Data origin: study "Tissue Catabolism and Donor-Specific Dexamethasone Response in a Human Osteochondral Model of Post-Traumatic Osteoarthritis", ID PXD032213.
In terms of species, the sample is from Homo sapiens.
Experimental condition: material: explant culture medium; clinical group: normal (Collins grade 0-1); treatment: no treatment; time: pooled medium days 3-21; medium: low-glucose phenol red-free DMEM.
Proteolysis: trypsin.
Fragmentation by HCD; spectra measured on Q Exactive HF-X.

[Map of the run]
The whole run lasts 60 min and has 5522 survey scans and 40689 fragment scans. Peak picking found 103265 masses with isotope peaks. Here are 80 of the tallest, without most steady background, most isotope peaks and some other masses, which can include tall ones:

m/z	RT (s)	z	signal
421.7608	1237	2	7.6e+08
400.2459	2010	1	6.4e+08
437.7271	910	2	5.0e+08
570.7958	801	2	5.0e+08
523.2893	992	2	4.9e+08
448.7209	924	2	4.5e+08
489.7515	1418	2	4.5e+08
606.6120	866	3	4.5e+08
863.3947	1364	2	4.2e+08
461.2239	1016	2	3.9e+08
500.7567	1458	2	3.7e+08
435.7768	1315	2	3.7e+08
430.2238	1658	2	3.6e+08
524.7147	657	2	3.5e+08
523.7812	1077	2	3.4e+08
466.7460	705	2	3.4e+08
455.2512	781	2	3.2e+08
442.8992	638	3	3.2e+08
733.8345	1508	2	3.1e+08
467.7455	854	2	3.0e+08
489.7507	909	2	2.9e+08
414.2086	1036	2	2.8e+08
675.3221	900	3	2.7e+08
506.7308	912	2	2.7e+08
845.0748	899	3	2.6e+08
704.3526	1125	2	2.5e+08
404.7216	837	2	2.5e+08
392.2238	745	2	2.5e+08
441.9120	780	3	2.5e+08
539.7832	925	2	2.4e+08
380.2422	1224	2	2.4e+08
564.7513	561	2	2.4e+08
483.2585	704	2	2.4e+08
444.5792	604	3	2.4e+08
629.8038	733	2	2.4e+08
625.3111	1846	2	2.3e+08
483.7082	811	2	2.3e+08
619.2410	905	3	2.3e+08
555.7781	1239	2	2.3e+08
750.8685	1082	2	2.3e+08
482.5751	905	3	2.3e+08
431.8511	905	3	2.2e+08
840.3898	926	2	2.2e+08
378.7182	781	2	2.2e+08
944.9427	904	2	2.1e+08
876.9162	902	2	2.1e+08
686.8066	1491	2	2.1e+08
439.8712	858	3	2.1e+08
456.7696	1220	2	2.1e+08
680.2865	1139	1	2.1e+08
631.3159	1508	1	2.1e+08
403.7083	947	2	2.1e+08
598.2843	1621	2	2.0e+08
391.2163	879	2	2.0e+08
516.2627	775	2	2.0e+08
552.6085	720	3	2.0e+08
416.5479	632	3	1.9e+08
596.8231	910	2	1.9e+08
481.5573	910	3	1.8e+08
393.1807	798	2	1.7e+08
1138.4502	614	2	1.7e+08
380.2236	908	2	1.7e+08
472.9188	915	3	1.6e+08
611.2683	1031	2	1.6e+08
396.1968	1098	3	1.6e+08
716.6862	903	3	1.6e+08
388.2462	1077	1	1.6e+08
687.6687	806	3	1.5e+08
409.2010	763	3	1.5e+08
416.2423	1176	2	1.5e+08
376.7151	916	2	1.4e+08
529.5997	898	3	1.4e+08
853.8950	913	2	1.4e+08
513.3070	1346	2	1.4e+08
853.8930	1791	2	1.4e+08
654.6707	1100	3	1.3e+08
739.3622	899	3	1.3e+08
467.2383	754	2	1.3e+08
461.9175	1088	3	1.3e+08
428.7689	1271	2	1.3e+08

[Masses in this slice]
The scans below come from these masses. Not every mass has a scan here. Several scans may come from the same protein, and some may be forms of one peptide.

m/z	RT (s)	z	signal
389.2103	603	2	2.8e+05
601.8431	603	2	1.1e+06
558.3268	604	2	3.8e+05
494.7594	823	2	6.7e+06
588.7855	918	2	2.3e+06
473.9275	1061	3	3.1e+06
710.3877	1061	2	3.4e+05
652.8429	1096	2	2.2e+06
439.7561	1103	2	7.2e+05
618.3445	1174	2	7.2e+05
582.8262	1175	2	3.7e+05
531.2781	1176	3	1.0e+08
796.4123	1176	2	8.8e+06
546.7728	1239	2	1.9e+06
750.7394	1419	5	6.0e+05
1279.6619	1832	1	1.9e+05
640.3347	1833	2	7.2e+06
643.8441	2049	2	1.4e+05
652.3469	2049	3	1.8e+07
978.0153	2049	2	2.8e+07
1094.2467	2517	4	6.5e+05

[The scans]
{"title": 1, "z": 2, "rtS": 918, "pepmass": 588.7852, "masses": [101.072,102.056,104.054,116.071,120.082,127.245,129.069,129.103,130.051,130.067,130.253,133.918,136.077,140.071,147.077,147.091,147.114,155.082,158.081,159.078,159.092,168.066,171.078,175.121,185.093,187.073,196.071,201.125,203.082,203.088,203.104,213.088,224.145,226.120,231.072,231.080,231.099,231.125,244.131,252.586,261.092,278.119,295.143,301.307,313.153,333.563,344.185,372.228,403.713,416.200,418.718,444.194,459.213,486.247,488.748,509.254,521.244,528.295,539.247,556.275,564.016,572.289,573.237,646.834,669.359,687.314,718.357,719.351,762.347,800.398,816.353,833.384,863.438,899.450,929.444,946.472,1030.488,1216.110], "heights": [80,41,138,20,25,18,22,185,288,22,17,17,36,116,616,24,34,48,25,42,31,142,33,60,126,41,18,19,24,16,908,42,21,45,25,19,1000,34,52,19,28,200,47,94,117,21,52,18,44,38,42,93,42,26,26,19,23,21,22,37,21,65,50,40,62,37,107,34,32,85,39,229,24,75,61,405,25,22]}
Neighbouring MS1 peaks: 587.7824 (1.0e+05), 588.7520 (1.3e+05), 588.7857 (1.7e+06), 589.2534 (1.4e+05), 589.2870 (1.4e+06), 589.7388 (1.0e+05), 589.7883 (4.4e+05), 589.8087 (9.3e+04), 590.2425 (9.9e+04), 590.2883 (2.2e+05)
Fragment assignments:
101.072 imm Q
102.056 imm E
104.054 imm M
130.051 y1-NH3
147.077 y1
185.093 int. PS
203.104 a2
213.088 b2-H2O
231.099 b2
244.131 int. DK
261.092 y2-NH3
278.119 y2
295.143 int. PSQ-H2O
313.153 int. PSQ
344.185 b3
444.194 int. PSQM
459.213 b4
573.237 y5-NH3
718.357 y6
816.353 y7-NH3
833.384 y7
899.450 b8
929.444 y8-NH3
946.472 y8
1030.488 b9
Rank 1: TEIDKPSQMQ (99%)
From: Fibronectin (FN1, P02751)

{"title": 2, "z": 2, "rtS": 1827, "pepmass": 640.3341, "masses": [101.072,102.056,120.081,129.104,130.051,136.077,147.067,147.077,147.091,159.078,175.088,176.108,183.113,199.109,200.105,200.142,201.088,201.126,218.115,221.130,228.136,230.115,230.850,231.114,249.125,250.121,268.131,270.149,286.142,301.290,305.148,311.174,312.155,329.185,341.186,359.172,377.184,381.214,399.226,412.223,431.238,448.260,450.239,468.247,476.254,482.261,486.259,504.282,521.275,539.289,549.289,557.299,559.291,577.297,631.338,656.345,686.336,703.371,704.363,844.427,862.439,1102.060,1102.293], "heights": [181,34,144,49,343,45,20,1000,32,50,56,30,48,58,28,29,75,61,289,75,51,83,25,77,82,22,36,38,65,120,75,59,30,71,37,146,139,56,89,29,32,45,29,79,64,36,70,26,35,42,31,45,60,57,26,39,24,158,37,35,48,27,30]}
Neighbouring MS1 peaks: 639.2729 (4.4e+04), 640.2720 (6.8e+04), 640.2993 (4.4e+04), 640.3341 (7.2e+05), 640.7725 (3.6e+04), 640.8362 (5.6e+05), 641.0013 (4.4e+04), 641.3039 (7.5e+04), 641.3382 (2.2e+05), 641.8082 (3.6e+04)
Fragment assignments:
101.072 imm Q
120.081 imm F
130.051 y1-NH3
147.077 y1
159.078 int. SA
183.113 int. VT-H2O
199.109 int. TP
200.105 y2-H2O
200.142 int. QV-CO
201.088 y2-NH3
201.126 int. VT
218.115 y2
221.130 a2
228.136 int. QV
230.115 int. TQ
231.114 b2-H2O
249.125 b2
268.131 int. PTS-H2O
286.142 int. PTS
305.148 y3
311.174 int. TQV-H2O
329.185 int. TQV
359.172 b3-H2O
377.184 b3
399.226 int. VTPT
448.260 a4
476.254 b4
486.259 int. PTSLS
557.299 int. PTSLSA
559.291 b5-H2O
577.297 b5
656.345 b6-H2O
686.336 y7-NH3
703.371 y7
844.427 b8-H2O
862.439 b8
Rank 1: FTQVTPTSLSAQ (99%)
From: Fibronectin (FN1, P02751)

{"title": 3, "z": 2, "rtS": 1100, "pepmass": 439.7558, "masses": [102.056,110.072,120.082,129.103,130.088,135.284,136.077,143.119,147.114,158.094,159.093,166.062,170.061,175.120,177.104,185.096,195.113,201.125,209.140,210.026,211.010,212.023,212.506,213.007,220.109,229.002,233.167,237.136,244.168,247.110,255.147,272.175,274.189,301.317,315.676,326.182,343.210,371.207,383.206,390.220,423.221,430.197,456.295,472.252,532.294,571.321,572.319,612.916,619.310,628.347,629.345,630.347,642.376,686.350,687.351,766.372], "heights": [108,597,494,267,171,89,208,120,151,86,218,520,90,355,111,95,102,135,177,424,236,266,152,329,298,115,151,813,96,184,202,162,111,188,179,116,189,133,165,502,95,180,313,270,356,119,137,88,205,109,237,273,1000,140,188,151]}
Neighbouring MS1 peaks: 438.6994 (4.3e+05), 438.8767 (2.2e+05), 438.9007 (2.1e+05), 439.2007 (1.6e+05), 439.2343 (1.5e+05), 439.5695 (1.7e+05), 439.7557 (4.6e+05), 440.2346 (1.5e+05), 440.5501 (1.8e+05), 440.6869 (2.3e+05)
Fragment assignments:
110.072 imm H
158.094 y1-NH3
159.093 imm W
175.120 y1
209.140 a2
237.136 b2
255.147 y2-NH3
272.175 y2
326.182 y3-NH3
343.210 y3
390.220 y6^2
423.221 b3
456.295 y4
642.376 y5
Rank 1: VHWIAPR (99%)
From: Fibronectin (FN1, P02751)

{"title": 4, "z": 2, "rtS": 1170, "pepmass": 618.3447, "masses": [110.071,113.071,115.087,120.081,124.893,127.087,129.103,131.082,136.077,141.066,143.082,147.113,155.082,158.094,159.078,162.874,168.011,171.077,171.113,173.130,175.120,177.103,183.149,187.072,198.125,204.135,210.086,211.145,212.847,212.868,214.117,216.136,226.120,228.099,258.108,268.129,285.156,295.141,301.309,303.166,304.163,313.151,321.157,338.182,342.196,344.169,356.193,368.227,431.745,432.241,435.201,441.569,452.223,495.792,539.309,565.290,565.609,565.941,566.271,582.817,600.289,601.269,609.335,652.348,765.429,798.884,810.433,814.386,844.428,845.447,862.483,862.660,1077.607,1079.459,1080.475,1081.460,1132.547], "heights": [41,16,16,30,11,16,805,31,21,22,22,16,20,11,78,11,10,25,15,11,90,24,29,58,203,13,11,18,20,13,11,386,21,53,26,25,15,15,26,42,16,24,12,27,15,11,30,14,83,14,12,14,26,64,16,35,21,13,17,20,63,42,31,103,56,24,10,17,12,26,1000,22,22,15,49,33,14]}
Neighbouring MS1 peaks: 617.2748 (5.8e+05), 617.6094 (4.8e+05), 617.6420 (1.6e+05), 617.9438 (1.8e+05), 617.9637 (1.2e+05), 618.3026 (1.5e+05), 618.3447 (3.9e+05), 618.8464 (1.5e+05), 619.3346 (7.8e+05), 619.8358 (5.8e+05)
Fragment assignments:
131.082 a2
136.077 imm Y
141.066 b2-H2O
158.094 y1-NH3
159.078 b2
175.120 y1
183.149 int. PI-CO
198.125 int. SK-H2O
211.145 int. PI
216.136 int. SK
228.099 b3-H2O
285.156 int. SSK-H2O
303.166 int. SSK
321.157 y2-NH3
338.182 y2
356.193 b4-H2O
431.745 y7^2
435.201 y3-NH3
452.223 y3
495.792 y8^2
539.309 y9^2
582.817 y10^2
609.335 precursor-H2O^2
652.348 y5
765.429 y6
845.447 y7-NH3
862.483 y7
1077.607 y9
Rank 1: ASSKPISINYR (99%)
From: Fibronectin (FN1, P02751)

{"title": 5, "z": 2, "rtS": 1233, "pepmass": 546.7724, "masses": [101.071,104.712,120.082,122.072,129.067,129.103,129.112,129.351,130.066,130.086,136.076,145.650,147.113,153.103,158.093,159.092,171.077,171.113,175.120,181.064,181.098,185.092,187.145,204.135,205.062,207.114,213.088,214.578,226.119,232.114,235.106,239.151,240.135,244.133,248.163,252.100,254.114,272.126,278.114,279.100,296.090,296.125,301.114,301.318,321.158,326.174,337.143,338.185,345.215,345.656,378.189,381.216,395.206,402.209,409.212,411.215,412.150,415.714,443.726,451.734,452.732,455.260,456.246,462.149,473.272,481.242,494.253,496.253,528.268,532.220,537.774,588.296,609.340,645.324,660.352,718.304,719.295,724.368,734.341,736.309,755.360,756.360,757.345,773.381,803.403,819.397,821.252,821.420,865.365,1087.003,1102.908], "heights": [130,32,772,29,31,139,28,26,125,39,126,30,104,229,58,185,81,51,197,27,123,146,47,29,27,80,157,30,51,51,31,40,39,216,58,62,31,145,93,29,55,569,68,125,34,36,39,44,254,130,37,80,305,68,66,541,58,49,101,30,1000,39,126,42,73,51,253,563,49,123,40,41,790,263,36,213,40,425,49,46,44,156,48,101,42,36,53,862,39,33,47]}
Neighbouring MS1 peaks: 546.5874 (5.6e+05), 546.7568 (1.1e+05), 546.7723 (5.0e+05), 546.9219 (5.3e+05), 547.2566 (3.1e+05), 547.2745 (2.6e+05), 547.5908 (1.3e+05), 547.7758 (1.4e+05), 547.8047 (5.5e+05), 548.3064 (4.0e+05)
Fragment assignments:
136.076 imm Y
153.103 int. T(-18.01)P-CO
158.093 y1-NH3
171.077 b2-H2O
175.120 y1
181.098 int. T(-18.01)P
185.092 int. TT(-18.01)
213.088 int. PD
244.133 a3
254.114 b3-H2O
272.126 b3
278.114 int. T(-18.01)PD-H2O
296.125 int. T(-18.01)PD
321.158 y2-NH3
326.174 int. PDI
338.185 y2
395.206 y3
402.209 y7-H2O^2
409.212 int. T(-18.01)PDI
411.215 y7^2
443.726 y8-H2O^2
452.732 y8^2
494.253 y9-H2O^2
496.253 y4
537.774 precursor-H2O^2
609.340 y5
724.368 y6
755.360 b8
803.403 y7-H2O
821.420 y7
Rank 1: STT(-18.01)PDITGYR (70%); S(-18.01)TTPDITGYR (10%); ST(-18.01)TPDITGYR (10%)
Positional isomers that this scan does not fully resolve.
From: Fibronectin (FN1, P02751)

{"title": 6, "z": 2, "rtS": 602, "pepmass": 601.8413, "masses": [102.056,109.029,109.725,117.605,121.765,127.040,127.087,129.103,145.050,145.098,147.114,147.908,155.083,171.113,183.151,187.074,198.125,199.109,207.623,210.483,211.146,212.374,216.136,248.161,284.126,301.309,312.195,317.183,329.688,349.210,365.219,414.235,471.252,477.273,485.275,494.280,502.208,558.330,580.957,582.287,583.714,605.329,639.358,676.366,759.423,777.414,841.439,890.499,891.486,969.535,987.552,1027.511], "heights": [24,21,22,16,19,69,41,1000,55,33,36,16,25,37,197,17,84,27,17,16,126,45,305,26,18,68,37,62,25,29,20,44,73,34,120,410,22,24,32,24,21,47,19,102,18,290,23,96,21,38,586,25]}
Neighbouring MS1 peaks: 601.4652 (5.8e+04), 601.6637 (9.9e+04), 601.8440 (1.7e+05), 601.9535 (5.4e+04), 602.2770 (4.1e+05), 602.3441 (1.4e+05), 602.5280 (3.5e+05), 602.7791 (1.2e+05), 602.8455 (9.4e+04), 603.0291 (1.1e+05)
Fragment assignments:
129.103 y1-H2O
147.114 y1
183.151 int. PL-CO
198.125 b2-H2O
199.109 b2-NH3
211.146 int. PL
216.136 b2
248.161 y2
312.195 int. PLT
349.210 y3
414.235 int. LTAQ
477.273 y4
485.275 y9-H2O^2
494.280 y9^2
558.330 y10^2
605.329 y5
676.366 y6
777.414 y7
890.499 y8
969.535 y9-H2O
987.552 y9
Rank 1: SKPLTAQQTTK (90%)
From: Fibronectin (FN1, P02751)

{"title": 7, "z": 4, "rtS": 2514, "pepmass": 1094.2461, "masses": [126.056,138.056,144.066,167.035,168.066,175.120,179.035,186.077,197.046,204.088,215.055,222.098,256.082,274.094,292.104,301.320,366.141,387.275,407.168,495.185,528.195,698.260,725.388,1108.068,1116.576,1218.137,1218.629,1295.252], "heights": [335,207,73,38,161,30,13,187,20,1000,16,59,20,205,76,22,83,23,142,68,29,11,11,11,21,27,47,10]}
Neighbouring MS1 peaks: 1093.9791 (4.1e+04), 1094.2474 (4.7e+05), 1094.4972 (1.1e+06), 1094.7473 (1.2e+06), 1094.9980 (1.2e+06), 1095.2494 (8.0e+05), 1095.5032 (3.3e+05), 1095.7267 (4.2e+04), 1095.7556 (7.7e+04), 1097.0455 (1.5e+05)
Fragment assignments: no ion series assigned
Rank 1: unassigned

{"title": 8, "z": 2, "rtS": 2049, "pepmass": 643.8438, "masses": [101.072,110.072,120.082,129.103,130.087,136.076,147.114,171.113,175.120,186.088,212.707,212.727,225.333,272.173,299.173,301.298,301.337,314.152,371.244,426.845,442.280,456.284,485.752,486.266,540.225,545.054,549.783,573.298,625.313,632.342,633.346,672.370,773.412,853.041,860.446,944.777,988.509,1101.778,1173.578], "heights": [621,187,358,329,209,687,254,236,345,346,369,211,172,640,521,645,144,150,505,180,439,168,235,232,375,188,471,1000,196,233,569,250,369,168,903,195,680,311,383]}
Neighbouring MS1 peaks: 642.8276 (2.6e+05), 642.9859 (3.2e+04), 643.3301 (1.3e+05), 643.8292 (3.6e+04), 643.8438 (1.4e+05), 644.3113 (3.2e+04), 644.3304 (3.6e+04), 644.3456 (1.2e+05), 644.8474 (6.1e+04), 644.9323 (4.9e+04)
Fragment assignments:
101.072 imm Q
171.113 b2
175.120 y1
186.088 int. GQ
272.173 y2
299.173 b3
371.244 y3
485.752 y9-H2O^2
486.266 y4
549.783 y10-H2O^2
573.298 y5
672.370 y6
773.412 y7
860.446 y8
988.509 y9
1173.578 y11
Rank 1: IGQQSTVSDVPR (99%)
From: Fibronectin (FN1, P02751)

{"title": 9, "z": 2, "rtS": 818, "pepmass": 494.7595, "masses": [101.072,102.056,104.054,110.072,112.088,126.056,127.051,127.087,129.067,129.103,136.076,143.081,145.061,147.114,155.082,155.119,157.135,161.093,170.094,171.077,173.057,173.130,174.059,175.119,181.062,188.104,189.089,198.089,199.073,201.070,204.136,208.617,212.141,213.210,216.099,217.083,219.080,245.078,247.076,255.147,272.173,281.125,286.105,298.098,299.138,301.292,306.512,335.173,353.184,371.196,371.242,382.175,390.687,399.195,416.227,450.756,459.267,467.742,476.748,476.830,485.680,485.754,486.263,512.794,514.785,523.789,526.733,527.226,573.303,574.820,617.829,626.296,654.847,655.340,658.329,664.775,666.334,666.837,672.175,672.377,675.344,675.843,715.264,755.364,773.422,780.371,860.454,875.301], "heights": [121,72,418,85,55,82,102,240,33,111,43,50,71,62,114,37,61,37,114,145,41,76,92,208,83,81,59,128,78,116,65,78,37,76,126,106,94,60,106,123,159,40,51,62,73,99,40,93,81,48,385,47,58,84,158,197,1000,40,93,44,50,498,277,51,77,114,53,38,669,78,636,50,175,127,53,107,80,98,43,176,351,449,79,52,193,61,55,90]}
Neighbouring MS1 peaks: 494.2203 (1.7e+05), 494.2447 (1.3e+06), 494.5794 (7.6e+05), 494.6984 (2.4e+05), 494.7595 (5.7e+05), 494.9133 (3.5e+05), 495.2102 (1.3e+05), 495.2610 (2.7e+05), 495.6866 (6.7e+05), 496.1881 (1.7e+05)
Against scan 8, this peptide measures about 298.17 Da lighter. Shared peaks include scan 8's y1, y2, y3, y4, y5, y6, y7 and y8.
Fragment assignments:
101.072 a1
112.088 imm R-NH3
175.119 y1
188.104 a2
198.089 b2-H2O
199.073 b2-NH3
216.099 b2
255.147 y2-NH3
272.173 y2
299.138 b3-H2O
371.242 y3
399.195 b4-NH3
485.754 precursor-H2O^2
486.263 y4
573.303 y5
655.340 y6-NH3
672.377 y6
773.422 y7
860.454 y8
Rank 1: QSTVSDVPR (99%)
From: Fibronectin (FN1, P02751)

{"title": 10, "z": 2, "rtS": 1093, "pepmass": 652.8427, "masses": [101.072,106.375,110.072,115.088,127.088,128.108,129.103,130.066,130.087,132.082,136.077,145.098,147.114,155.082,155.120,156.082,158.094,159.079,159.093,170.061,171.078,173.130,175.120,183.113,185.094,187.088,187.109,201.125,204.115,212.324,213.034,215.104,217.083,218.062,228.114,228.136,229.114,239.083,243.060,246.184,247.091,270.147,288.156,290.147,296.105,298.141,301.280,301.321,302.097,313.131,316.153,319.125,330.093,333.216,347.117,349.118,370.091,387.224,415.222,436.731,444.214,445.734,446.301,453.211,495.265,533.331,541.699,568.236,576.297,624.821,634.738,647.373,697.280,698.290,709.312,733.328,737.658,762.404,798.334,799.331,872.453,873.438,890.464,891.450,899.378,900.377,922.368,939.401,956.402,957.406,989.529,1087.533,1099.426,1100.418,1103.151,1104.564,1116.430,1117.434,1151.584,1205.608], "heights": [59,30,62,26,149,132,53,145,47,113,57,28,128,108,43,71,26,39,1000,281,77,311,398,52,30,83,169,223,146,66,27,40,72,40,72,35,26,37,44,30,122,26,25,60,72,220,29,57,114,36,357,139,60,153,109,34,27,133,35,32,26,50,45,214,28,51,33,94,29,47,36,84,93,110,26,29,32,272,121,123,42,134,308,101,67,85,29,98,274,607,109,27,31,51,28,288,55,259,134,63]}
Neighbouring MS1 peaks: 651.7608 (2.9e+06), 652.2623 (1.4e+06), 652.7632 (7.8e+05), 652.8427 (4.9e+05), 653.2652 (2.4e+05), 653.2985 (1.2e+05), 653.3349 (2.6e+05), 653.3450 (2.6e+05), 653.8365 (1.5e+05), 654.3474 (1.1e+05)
Fragment assignments:
101.072 imm Q
129.103 y1-H2O
130.087 y1-NH3
147.114 y1
173.130 a2
183.113 b2-H2O
201.125 b2
246.184 y2
288.156 a3
298.141 b3-H2O
316.153 b3
333.216 y3
387.224 a4
415.222 b4
436.731 y8-H2O^2
444.214 int. TDVQ
445.734 y8^2
446.301 y4
495.265 y9^2
533.331 y5
647.373 y6
762.404 y7
872.453 y8-H2O
873.438 y8-NH3
890.464 y8
989.529 y9
1087.533 y10-NH3
1104.564 y10
1205.608 y11
Rank 1: VTDVQDNSISVK (99%)
From: Fibronectin (FN1, P02751)

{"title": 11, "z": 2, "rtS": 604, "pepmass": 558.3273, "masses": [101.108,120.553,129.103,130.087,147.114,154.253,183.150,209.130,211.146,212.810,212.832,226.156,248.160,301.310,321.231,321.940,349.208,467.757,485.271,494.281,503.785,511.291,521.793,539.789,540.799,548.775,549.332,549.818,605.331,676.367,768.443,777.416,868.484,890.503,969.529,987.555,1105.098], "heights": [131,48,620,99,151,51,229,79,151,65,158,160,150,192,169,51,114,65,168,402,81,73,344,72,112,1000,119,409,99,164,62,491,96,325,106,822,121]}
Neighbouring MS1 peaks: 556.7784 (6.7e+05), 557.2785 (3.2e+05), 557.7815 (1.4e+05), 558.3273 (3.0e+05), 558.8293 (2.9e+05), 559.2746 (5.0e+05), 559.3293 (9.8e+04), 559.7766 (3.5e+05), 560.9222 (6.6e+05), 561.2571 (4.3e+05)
Against scan 6, this peptide measures about 87.03 Da lighter. The two peak together, so the shorter may have broken off the longer in the ion source. The peaks in common include that scan's y2, y3, y5, y6, y7, y8, y9 and y9^2.
Fragment assignments:
101.108 a1
129.103 y1-H2O
130.087 y1-NH3
147.114 y1
183.150 int. PL-CO
209.130 b2-NH3
211.146 int. PL
226.156 b2
248.160 y2
321.231 b3-H2O
349.208 y3
485.271 b9^2
494.281 y9^2
511.291 int. PLTAQ
549.332 precursor-H2O^2
549.818 precursor-NH3^2
605.331 y5
676.367 y6
777.416 y7
868.484 b8
890.503 y8
969.529 b9
987.555 y9
Rank 1: KPLTAQQTTK (99%)
From: Fibronectin (FN1, P02751)

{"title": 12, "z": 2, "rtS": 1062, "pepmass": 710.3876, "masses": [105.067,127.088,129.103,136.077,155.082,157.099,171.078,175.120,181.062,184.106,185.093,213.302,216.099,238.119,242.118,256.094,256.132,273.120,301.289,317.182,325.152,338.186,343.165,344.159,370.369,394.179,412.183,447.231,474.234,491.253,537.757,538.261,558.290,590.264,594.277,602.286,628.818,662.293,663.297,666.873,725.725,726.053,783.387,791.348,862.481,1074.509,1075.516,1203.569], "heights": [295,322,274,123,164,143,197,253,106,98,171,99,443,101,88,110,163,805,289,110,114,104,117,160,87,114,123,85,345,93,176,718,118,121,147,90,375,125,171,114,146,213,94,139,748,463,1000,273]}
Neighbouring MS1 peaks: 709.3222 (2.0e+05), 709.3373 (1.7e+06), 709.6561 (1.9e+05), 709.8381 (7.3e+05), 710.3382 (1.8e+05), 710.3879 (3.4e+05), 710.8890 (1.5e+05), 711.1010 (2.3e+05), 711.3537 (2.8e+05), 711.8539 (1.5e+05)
Against scan 4, this peptide measures about 184.09 Da heavier. Shared peaks include scan 4's y1, y2 and y7. Moved by the same mass: scan 4's b2 to 343.165 (b4 here).
Fragment assignments:
136.077 imm Y
157.099 a2
175.120 y1
185.093 b2
238.119 b3-H2O
256.132 b3
325.152 b4-H2O
338.186 y2
343.165 b4
412.183 b5-H2O
558.290 b6
666.873 y12^2
862.481 y7
Rank 1: SPASSKPISINYR (99%)
From: Fibronectin (FN1, P02751)

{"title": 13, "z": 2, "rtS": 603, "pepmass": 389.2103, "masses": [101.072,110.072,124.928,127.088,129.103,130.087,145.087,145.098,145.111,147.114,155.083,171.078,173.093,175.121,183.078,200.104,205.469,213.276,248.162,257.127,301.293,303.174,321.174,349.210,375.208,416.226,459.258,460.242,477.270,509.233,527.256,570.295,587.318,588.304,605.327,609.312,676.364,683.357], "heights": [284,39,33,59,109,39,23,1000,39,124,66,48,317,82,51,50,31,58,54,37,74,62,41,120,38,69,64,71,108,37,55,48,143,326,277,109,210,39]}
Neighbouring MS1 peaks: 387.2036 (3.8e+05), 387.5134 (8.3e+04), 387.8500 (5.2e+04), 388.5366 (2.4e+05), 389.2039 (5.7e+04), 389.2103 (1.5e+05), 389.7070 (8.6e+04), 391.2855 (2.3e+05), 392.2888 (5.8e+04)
Against scan 11, this peptide measures about 338.23 Da lighter. The two peak together, so the shorter may have broken off the longer in the ion source. Recurring here: that scan's y1, y2, y3, y5 and y6.
Fragment assignments:
101.072 imm Q
129.103 y1-H2O
130.087 y1-NH3
145.098 a2
147.114 y1
155.083 b2-H2O
173.093 b2
200.104 int. AQ
248.162 y2
257.127 int. QQ
349.210 y3
459.258 y4-H2O
460.242 y4-NH3
477.270 y4
587.318 y5-H2O
588.304 y5-NH3
605.327 y5
676.364 y6
Rank 1: TAQQTTK (99%)
From: Fibronectin (FN1, P02751)

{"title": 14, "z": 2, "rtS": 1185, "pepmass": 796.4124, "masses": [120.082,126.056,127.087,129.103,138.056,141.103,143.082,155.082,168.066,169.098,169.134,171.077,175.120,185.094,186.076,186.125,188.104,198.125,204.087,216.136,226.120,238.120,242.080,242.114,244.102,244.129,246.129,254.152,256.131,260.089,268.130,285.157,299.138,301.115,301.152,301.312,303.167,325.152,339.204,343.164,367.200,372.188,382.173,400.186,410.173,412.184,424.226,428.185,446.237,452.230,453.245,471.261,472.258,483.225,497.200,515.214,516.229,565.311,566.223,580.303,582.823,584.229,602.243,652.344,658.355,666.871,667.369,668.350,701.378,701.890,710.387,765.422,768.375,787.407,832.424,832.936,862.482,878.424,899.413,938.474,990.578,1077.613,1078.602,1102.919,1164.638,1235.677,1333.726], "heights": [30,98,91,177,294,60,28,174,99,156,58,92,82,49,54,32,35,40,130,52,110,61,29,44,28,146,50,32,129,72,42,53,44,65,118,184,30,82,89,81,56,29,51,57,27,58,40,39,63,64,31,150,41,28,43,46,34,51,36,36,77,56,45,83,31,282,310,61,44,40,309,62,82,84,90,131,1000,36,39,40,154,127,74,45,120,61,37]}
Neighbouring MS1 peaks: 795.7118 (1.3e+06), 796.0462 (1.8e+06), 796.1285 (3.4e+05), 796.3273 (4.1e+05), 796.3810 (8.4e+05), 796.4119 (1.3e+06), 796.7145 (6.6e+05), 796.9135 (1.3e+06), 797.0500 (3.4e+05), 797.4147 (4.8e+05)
Relative to scan 12, this peptide measures about 172.05 Da heavier. Recurring here: scan 12's y1, y7 and y12^2. Moved by the same mass: scan 12's b3 to 428.185 (b5 here), b4 to 515.214 (b6 here).
Fragment assignments:
175.120 y1
238.120 int. SPA-H2O
242.080 b3-H2O
256.131 int. SPA
260.089 b3
285.157 int. SSK-H2O
303.167 int. SSK
343.164 int. SPAS
400.186 a5
410.173 b5-H2O
428.185 b5
452.230 y3
471.261 int. PASSK
497.200 b6-H2O
515.214 b6
565.311 y4
582.823 y10^2
584.229 b7-H2O
602.243 b7
652.344 y5
658.355 y12-NH3^2
666.871 y12^2
667.369 y12^2 13C
701.378 y13-H2O^2
710.387 y13^2
765.422 y6
787.407 precursor-H2O^2
862.482 y7
990.578 y8
1077.613 y9
1164.638 y10
1235.677 y11
Rank 1: GDSPASSKPISINYR (99%)
From: Fibronectin (FN1, P02751)

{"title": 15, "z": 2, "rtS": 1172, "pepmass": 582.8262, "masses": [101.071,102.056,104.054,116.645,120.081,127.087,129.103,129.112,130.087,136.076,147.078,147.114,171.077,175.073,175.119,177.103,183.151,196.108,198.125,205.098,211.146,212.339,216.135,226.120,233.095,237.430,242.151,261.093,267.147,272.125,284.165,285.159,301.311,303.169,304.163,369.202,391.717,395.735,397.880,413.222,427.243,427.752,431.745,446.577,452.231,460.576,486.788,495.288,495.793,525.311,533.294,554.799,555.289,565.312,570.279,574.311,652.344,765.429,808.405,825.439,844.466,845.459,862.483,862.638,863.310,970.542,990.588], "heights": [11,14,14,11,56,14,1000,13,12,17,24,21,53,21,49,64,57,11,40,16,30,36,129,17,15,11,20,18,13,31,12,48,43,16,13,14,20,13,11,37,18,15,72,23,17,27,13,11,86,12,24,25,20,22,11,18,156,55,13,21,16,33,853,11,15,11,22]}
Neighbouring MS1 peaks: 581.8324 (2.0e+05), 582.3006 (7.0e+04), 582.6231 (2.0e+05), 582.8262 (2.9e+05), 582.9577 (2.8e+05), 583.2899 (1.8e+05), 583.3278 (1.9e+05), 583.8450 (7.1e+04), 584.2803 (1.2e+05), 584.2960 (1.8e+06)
Relative to scan 4, this peptide measures about 71.04 Da lighter. The two peak together, so the shorter may have broken off the longer in the ion source. Recurring here: that scan's y1, y3, y5, y6, y7, y7^2 and y8^2.
Fragment assignments:
136.076 imm Y
147.078 a2
175.073 b2
175.119 y1
183.151 int. PI-CO
198.125 int. SK-H2O
211.146 int. PI
216.135 int. SK
285.159 b3-H2O
303.169 b3
431.745 y7^2
452.231 y3
486.788 y8-H2O^2
495.288 b5-H2O
495.793 y8^2
565.312 y4
574.311 precursor-NH3^2
652.344 y5
765.429 y6
844.466 y7-H2O
845.459 y7-NH3
862.483 y7
990.588 y8
Rank 1: SSKPISINYR (99%)
From: Fibronectin (FN1, P02751)

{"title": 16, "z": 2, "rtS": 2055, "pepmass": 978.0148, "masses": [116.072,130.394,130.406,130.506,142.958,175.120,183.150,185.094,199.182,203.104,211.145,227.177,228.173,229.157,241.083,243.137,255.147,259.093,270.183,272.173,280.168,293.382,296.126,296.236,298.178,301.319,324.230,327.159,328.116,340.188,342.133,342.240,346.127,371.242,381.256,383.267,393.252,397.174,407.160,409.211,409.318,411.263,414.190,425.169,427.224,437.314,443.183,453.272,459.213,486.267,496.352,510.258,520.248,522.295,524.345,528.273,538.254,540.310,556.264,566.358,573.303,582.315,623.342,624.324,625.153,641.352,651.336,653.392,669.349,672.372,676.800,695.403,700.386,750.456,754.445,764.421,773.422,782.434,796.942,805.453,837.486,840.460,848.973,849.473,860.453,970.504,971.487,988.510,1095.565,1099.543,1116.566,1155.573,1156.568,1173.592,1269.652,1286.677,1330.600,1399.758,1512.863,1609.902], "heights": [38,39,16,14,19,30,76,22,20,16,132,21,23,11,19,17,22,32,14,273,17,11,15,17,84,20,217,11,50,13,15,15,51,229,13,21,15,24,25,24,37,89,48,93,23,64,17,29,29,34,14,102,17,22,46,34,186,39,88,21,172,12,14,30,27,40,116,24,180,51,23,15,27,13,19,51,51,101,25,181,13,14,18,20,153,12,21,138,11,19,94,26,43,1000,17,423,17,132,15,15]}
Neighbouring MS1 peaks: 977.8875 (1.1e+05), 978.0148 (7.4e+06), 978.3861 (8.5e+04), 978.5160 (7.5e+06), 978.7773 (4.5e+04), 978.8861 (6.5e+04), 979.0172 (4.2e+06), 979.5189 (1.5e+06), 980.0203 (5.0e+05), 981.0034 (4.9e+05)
Relative to scan 8, this peptide measures about 668.34 Da heavier. The two peak together, so the shorter may have broken off the longer in the ion source. Shared peaks include that scan's y3, y4, y5, y6, y7, y8, y9 and y11.
Fragment assignments:
175.120 y1
183.150 int. PL-CO
185.094 int. SP
199.182 int. LL-CO
211.145 int. PL
227.177 int. LL
241.083 b2-H2O
255.147 y2-NH3
259.093 b2
272.173 y2
280.168 int. SPL-H2O
298.178 int. SPL
324.230 int. PLL
328.116 b3-H2O
346.127 b3
371.242 y3
411.263 int. SPLL
425.169 b4-H2O
427.224 int. ESPL
437.314 int. PLLI
443.183 b4
486.267 y4
528.273 a5
538.254 b5-H2O
556.264 b5
573.303 y5
641.352 a6
651.336 b6-H2O
669.349 b6
672.372 y6
700.386 y13^2
764.421 b7-H2O
773.422 y7
782.434 b7
796.942 y15-NH3^2
805.453 y15^2
840.460 y16-NH3^2
848.973 y16^2
849.473 y16^2 13C
860.453 y8
970.504 y9-H2O
971.487 y9-NH3
988.510 y9
1095.565 b10
1099.543 y10-NH3
1116.566 y10
1155.573 y11-H2O
1156.568 y11-NH3
1173.592 y11
1269.652 y12-NH3
1286.677 y12
1399.758 y13
1609.902 y15
Rank 1: EESPLLIGQQSTVSDVPR (99%)
From: Fibronectin (FN1, P02751)

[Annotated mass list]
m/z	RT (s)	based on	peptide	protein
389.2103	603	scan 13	TAQQTTK	FN1
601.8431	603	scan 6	SKPLTAQQTTK	FN1
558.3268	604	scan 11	KPLTAQQTTK	FN1
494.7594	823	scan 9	QSTVSDVPR	FN1
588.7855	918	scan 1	TEIDKPSQMQ	FN1
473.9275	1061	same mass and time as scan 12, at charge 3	SPASSKPISINYR	FN1
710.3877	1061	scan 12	SPASSKPISINYR	FN1
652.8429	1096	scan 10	VTDVQDNSISVK	FN1
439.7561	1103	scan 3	VHWIAPR	FN1
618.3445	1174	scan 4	ASSKPISINYR	FN1
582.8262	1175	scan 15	SSKPISINYR	FN1
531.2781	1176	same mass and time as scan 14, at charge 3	GDSPASSKPISINYR	FN1
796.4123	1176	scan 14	GDSPASSKPISINYR	FN1
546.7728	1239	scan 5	STT(-18.01)PDITGYR (site uncertain)	FN1
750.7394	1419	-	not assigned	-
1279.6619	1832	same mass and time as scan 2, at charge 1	FTQVTPTSLSAQ	FN1
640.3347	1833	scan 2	FTQVTPTSLSAQ	FN1
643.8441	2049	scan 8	IGQQSTVSDVPR	FN1
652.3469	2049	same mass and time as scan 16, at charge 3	EESPLLIGQQSTVSDVPR	FN1
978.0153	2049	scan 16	EESPLLIGQQSTVSDVPR	FN1
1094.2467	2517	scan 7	not assigned	-

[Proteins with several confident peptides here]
- Scans 1, 2, 3, 4, 5, 6, 8, 9, 10, 11, 12, 13, 14, 15 and 16: 15 peptides of Fibronectin (FN1, P02751). These scans cover residues 986-996, 1198-1207, 1467-1473, 1526-1543, 1616-1652 and 1821-1832 of its 2477 residues.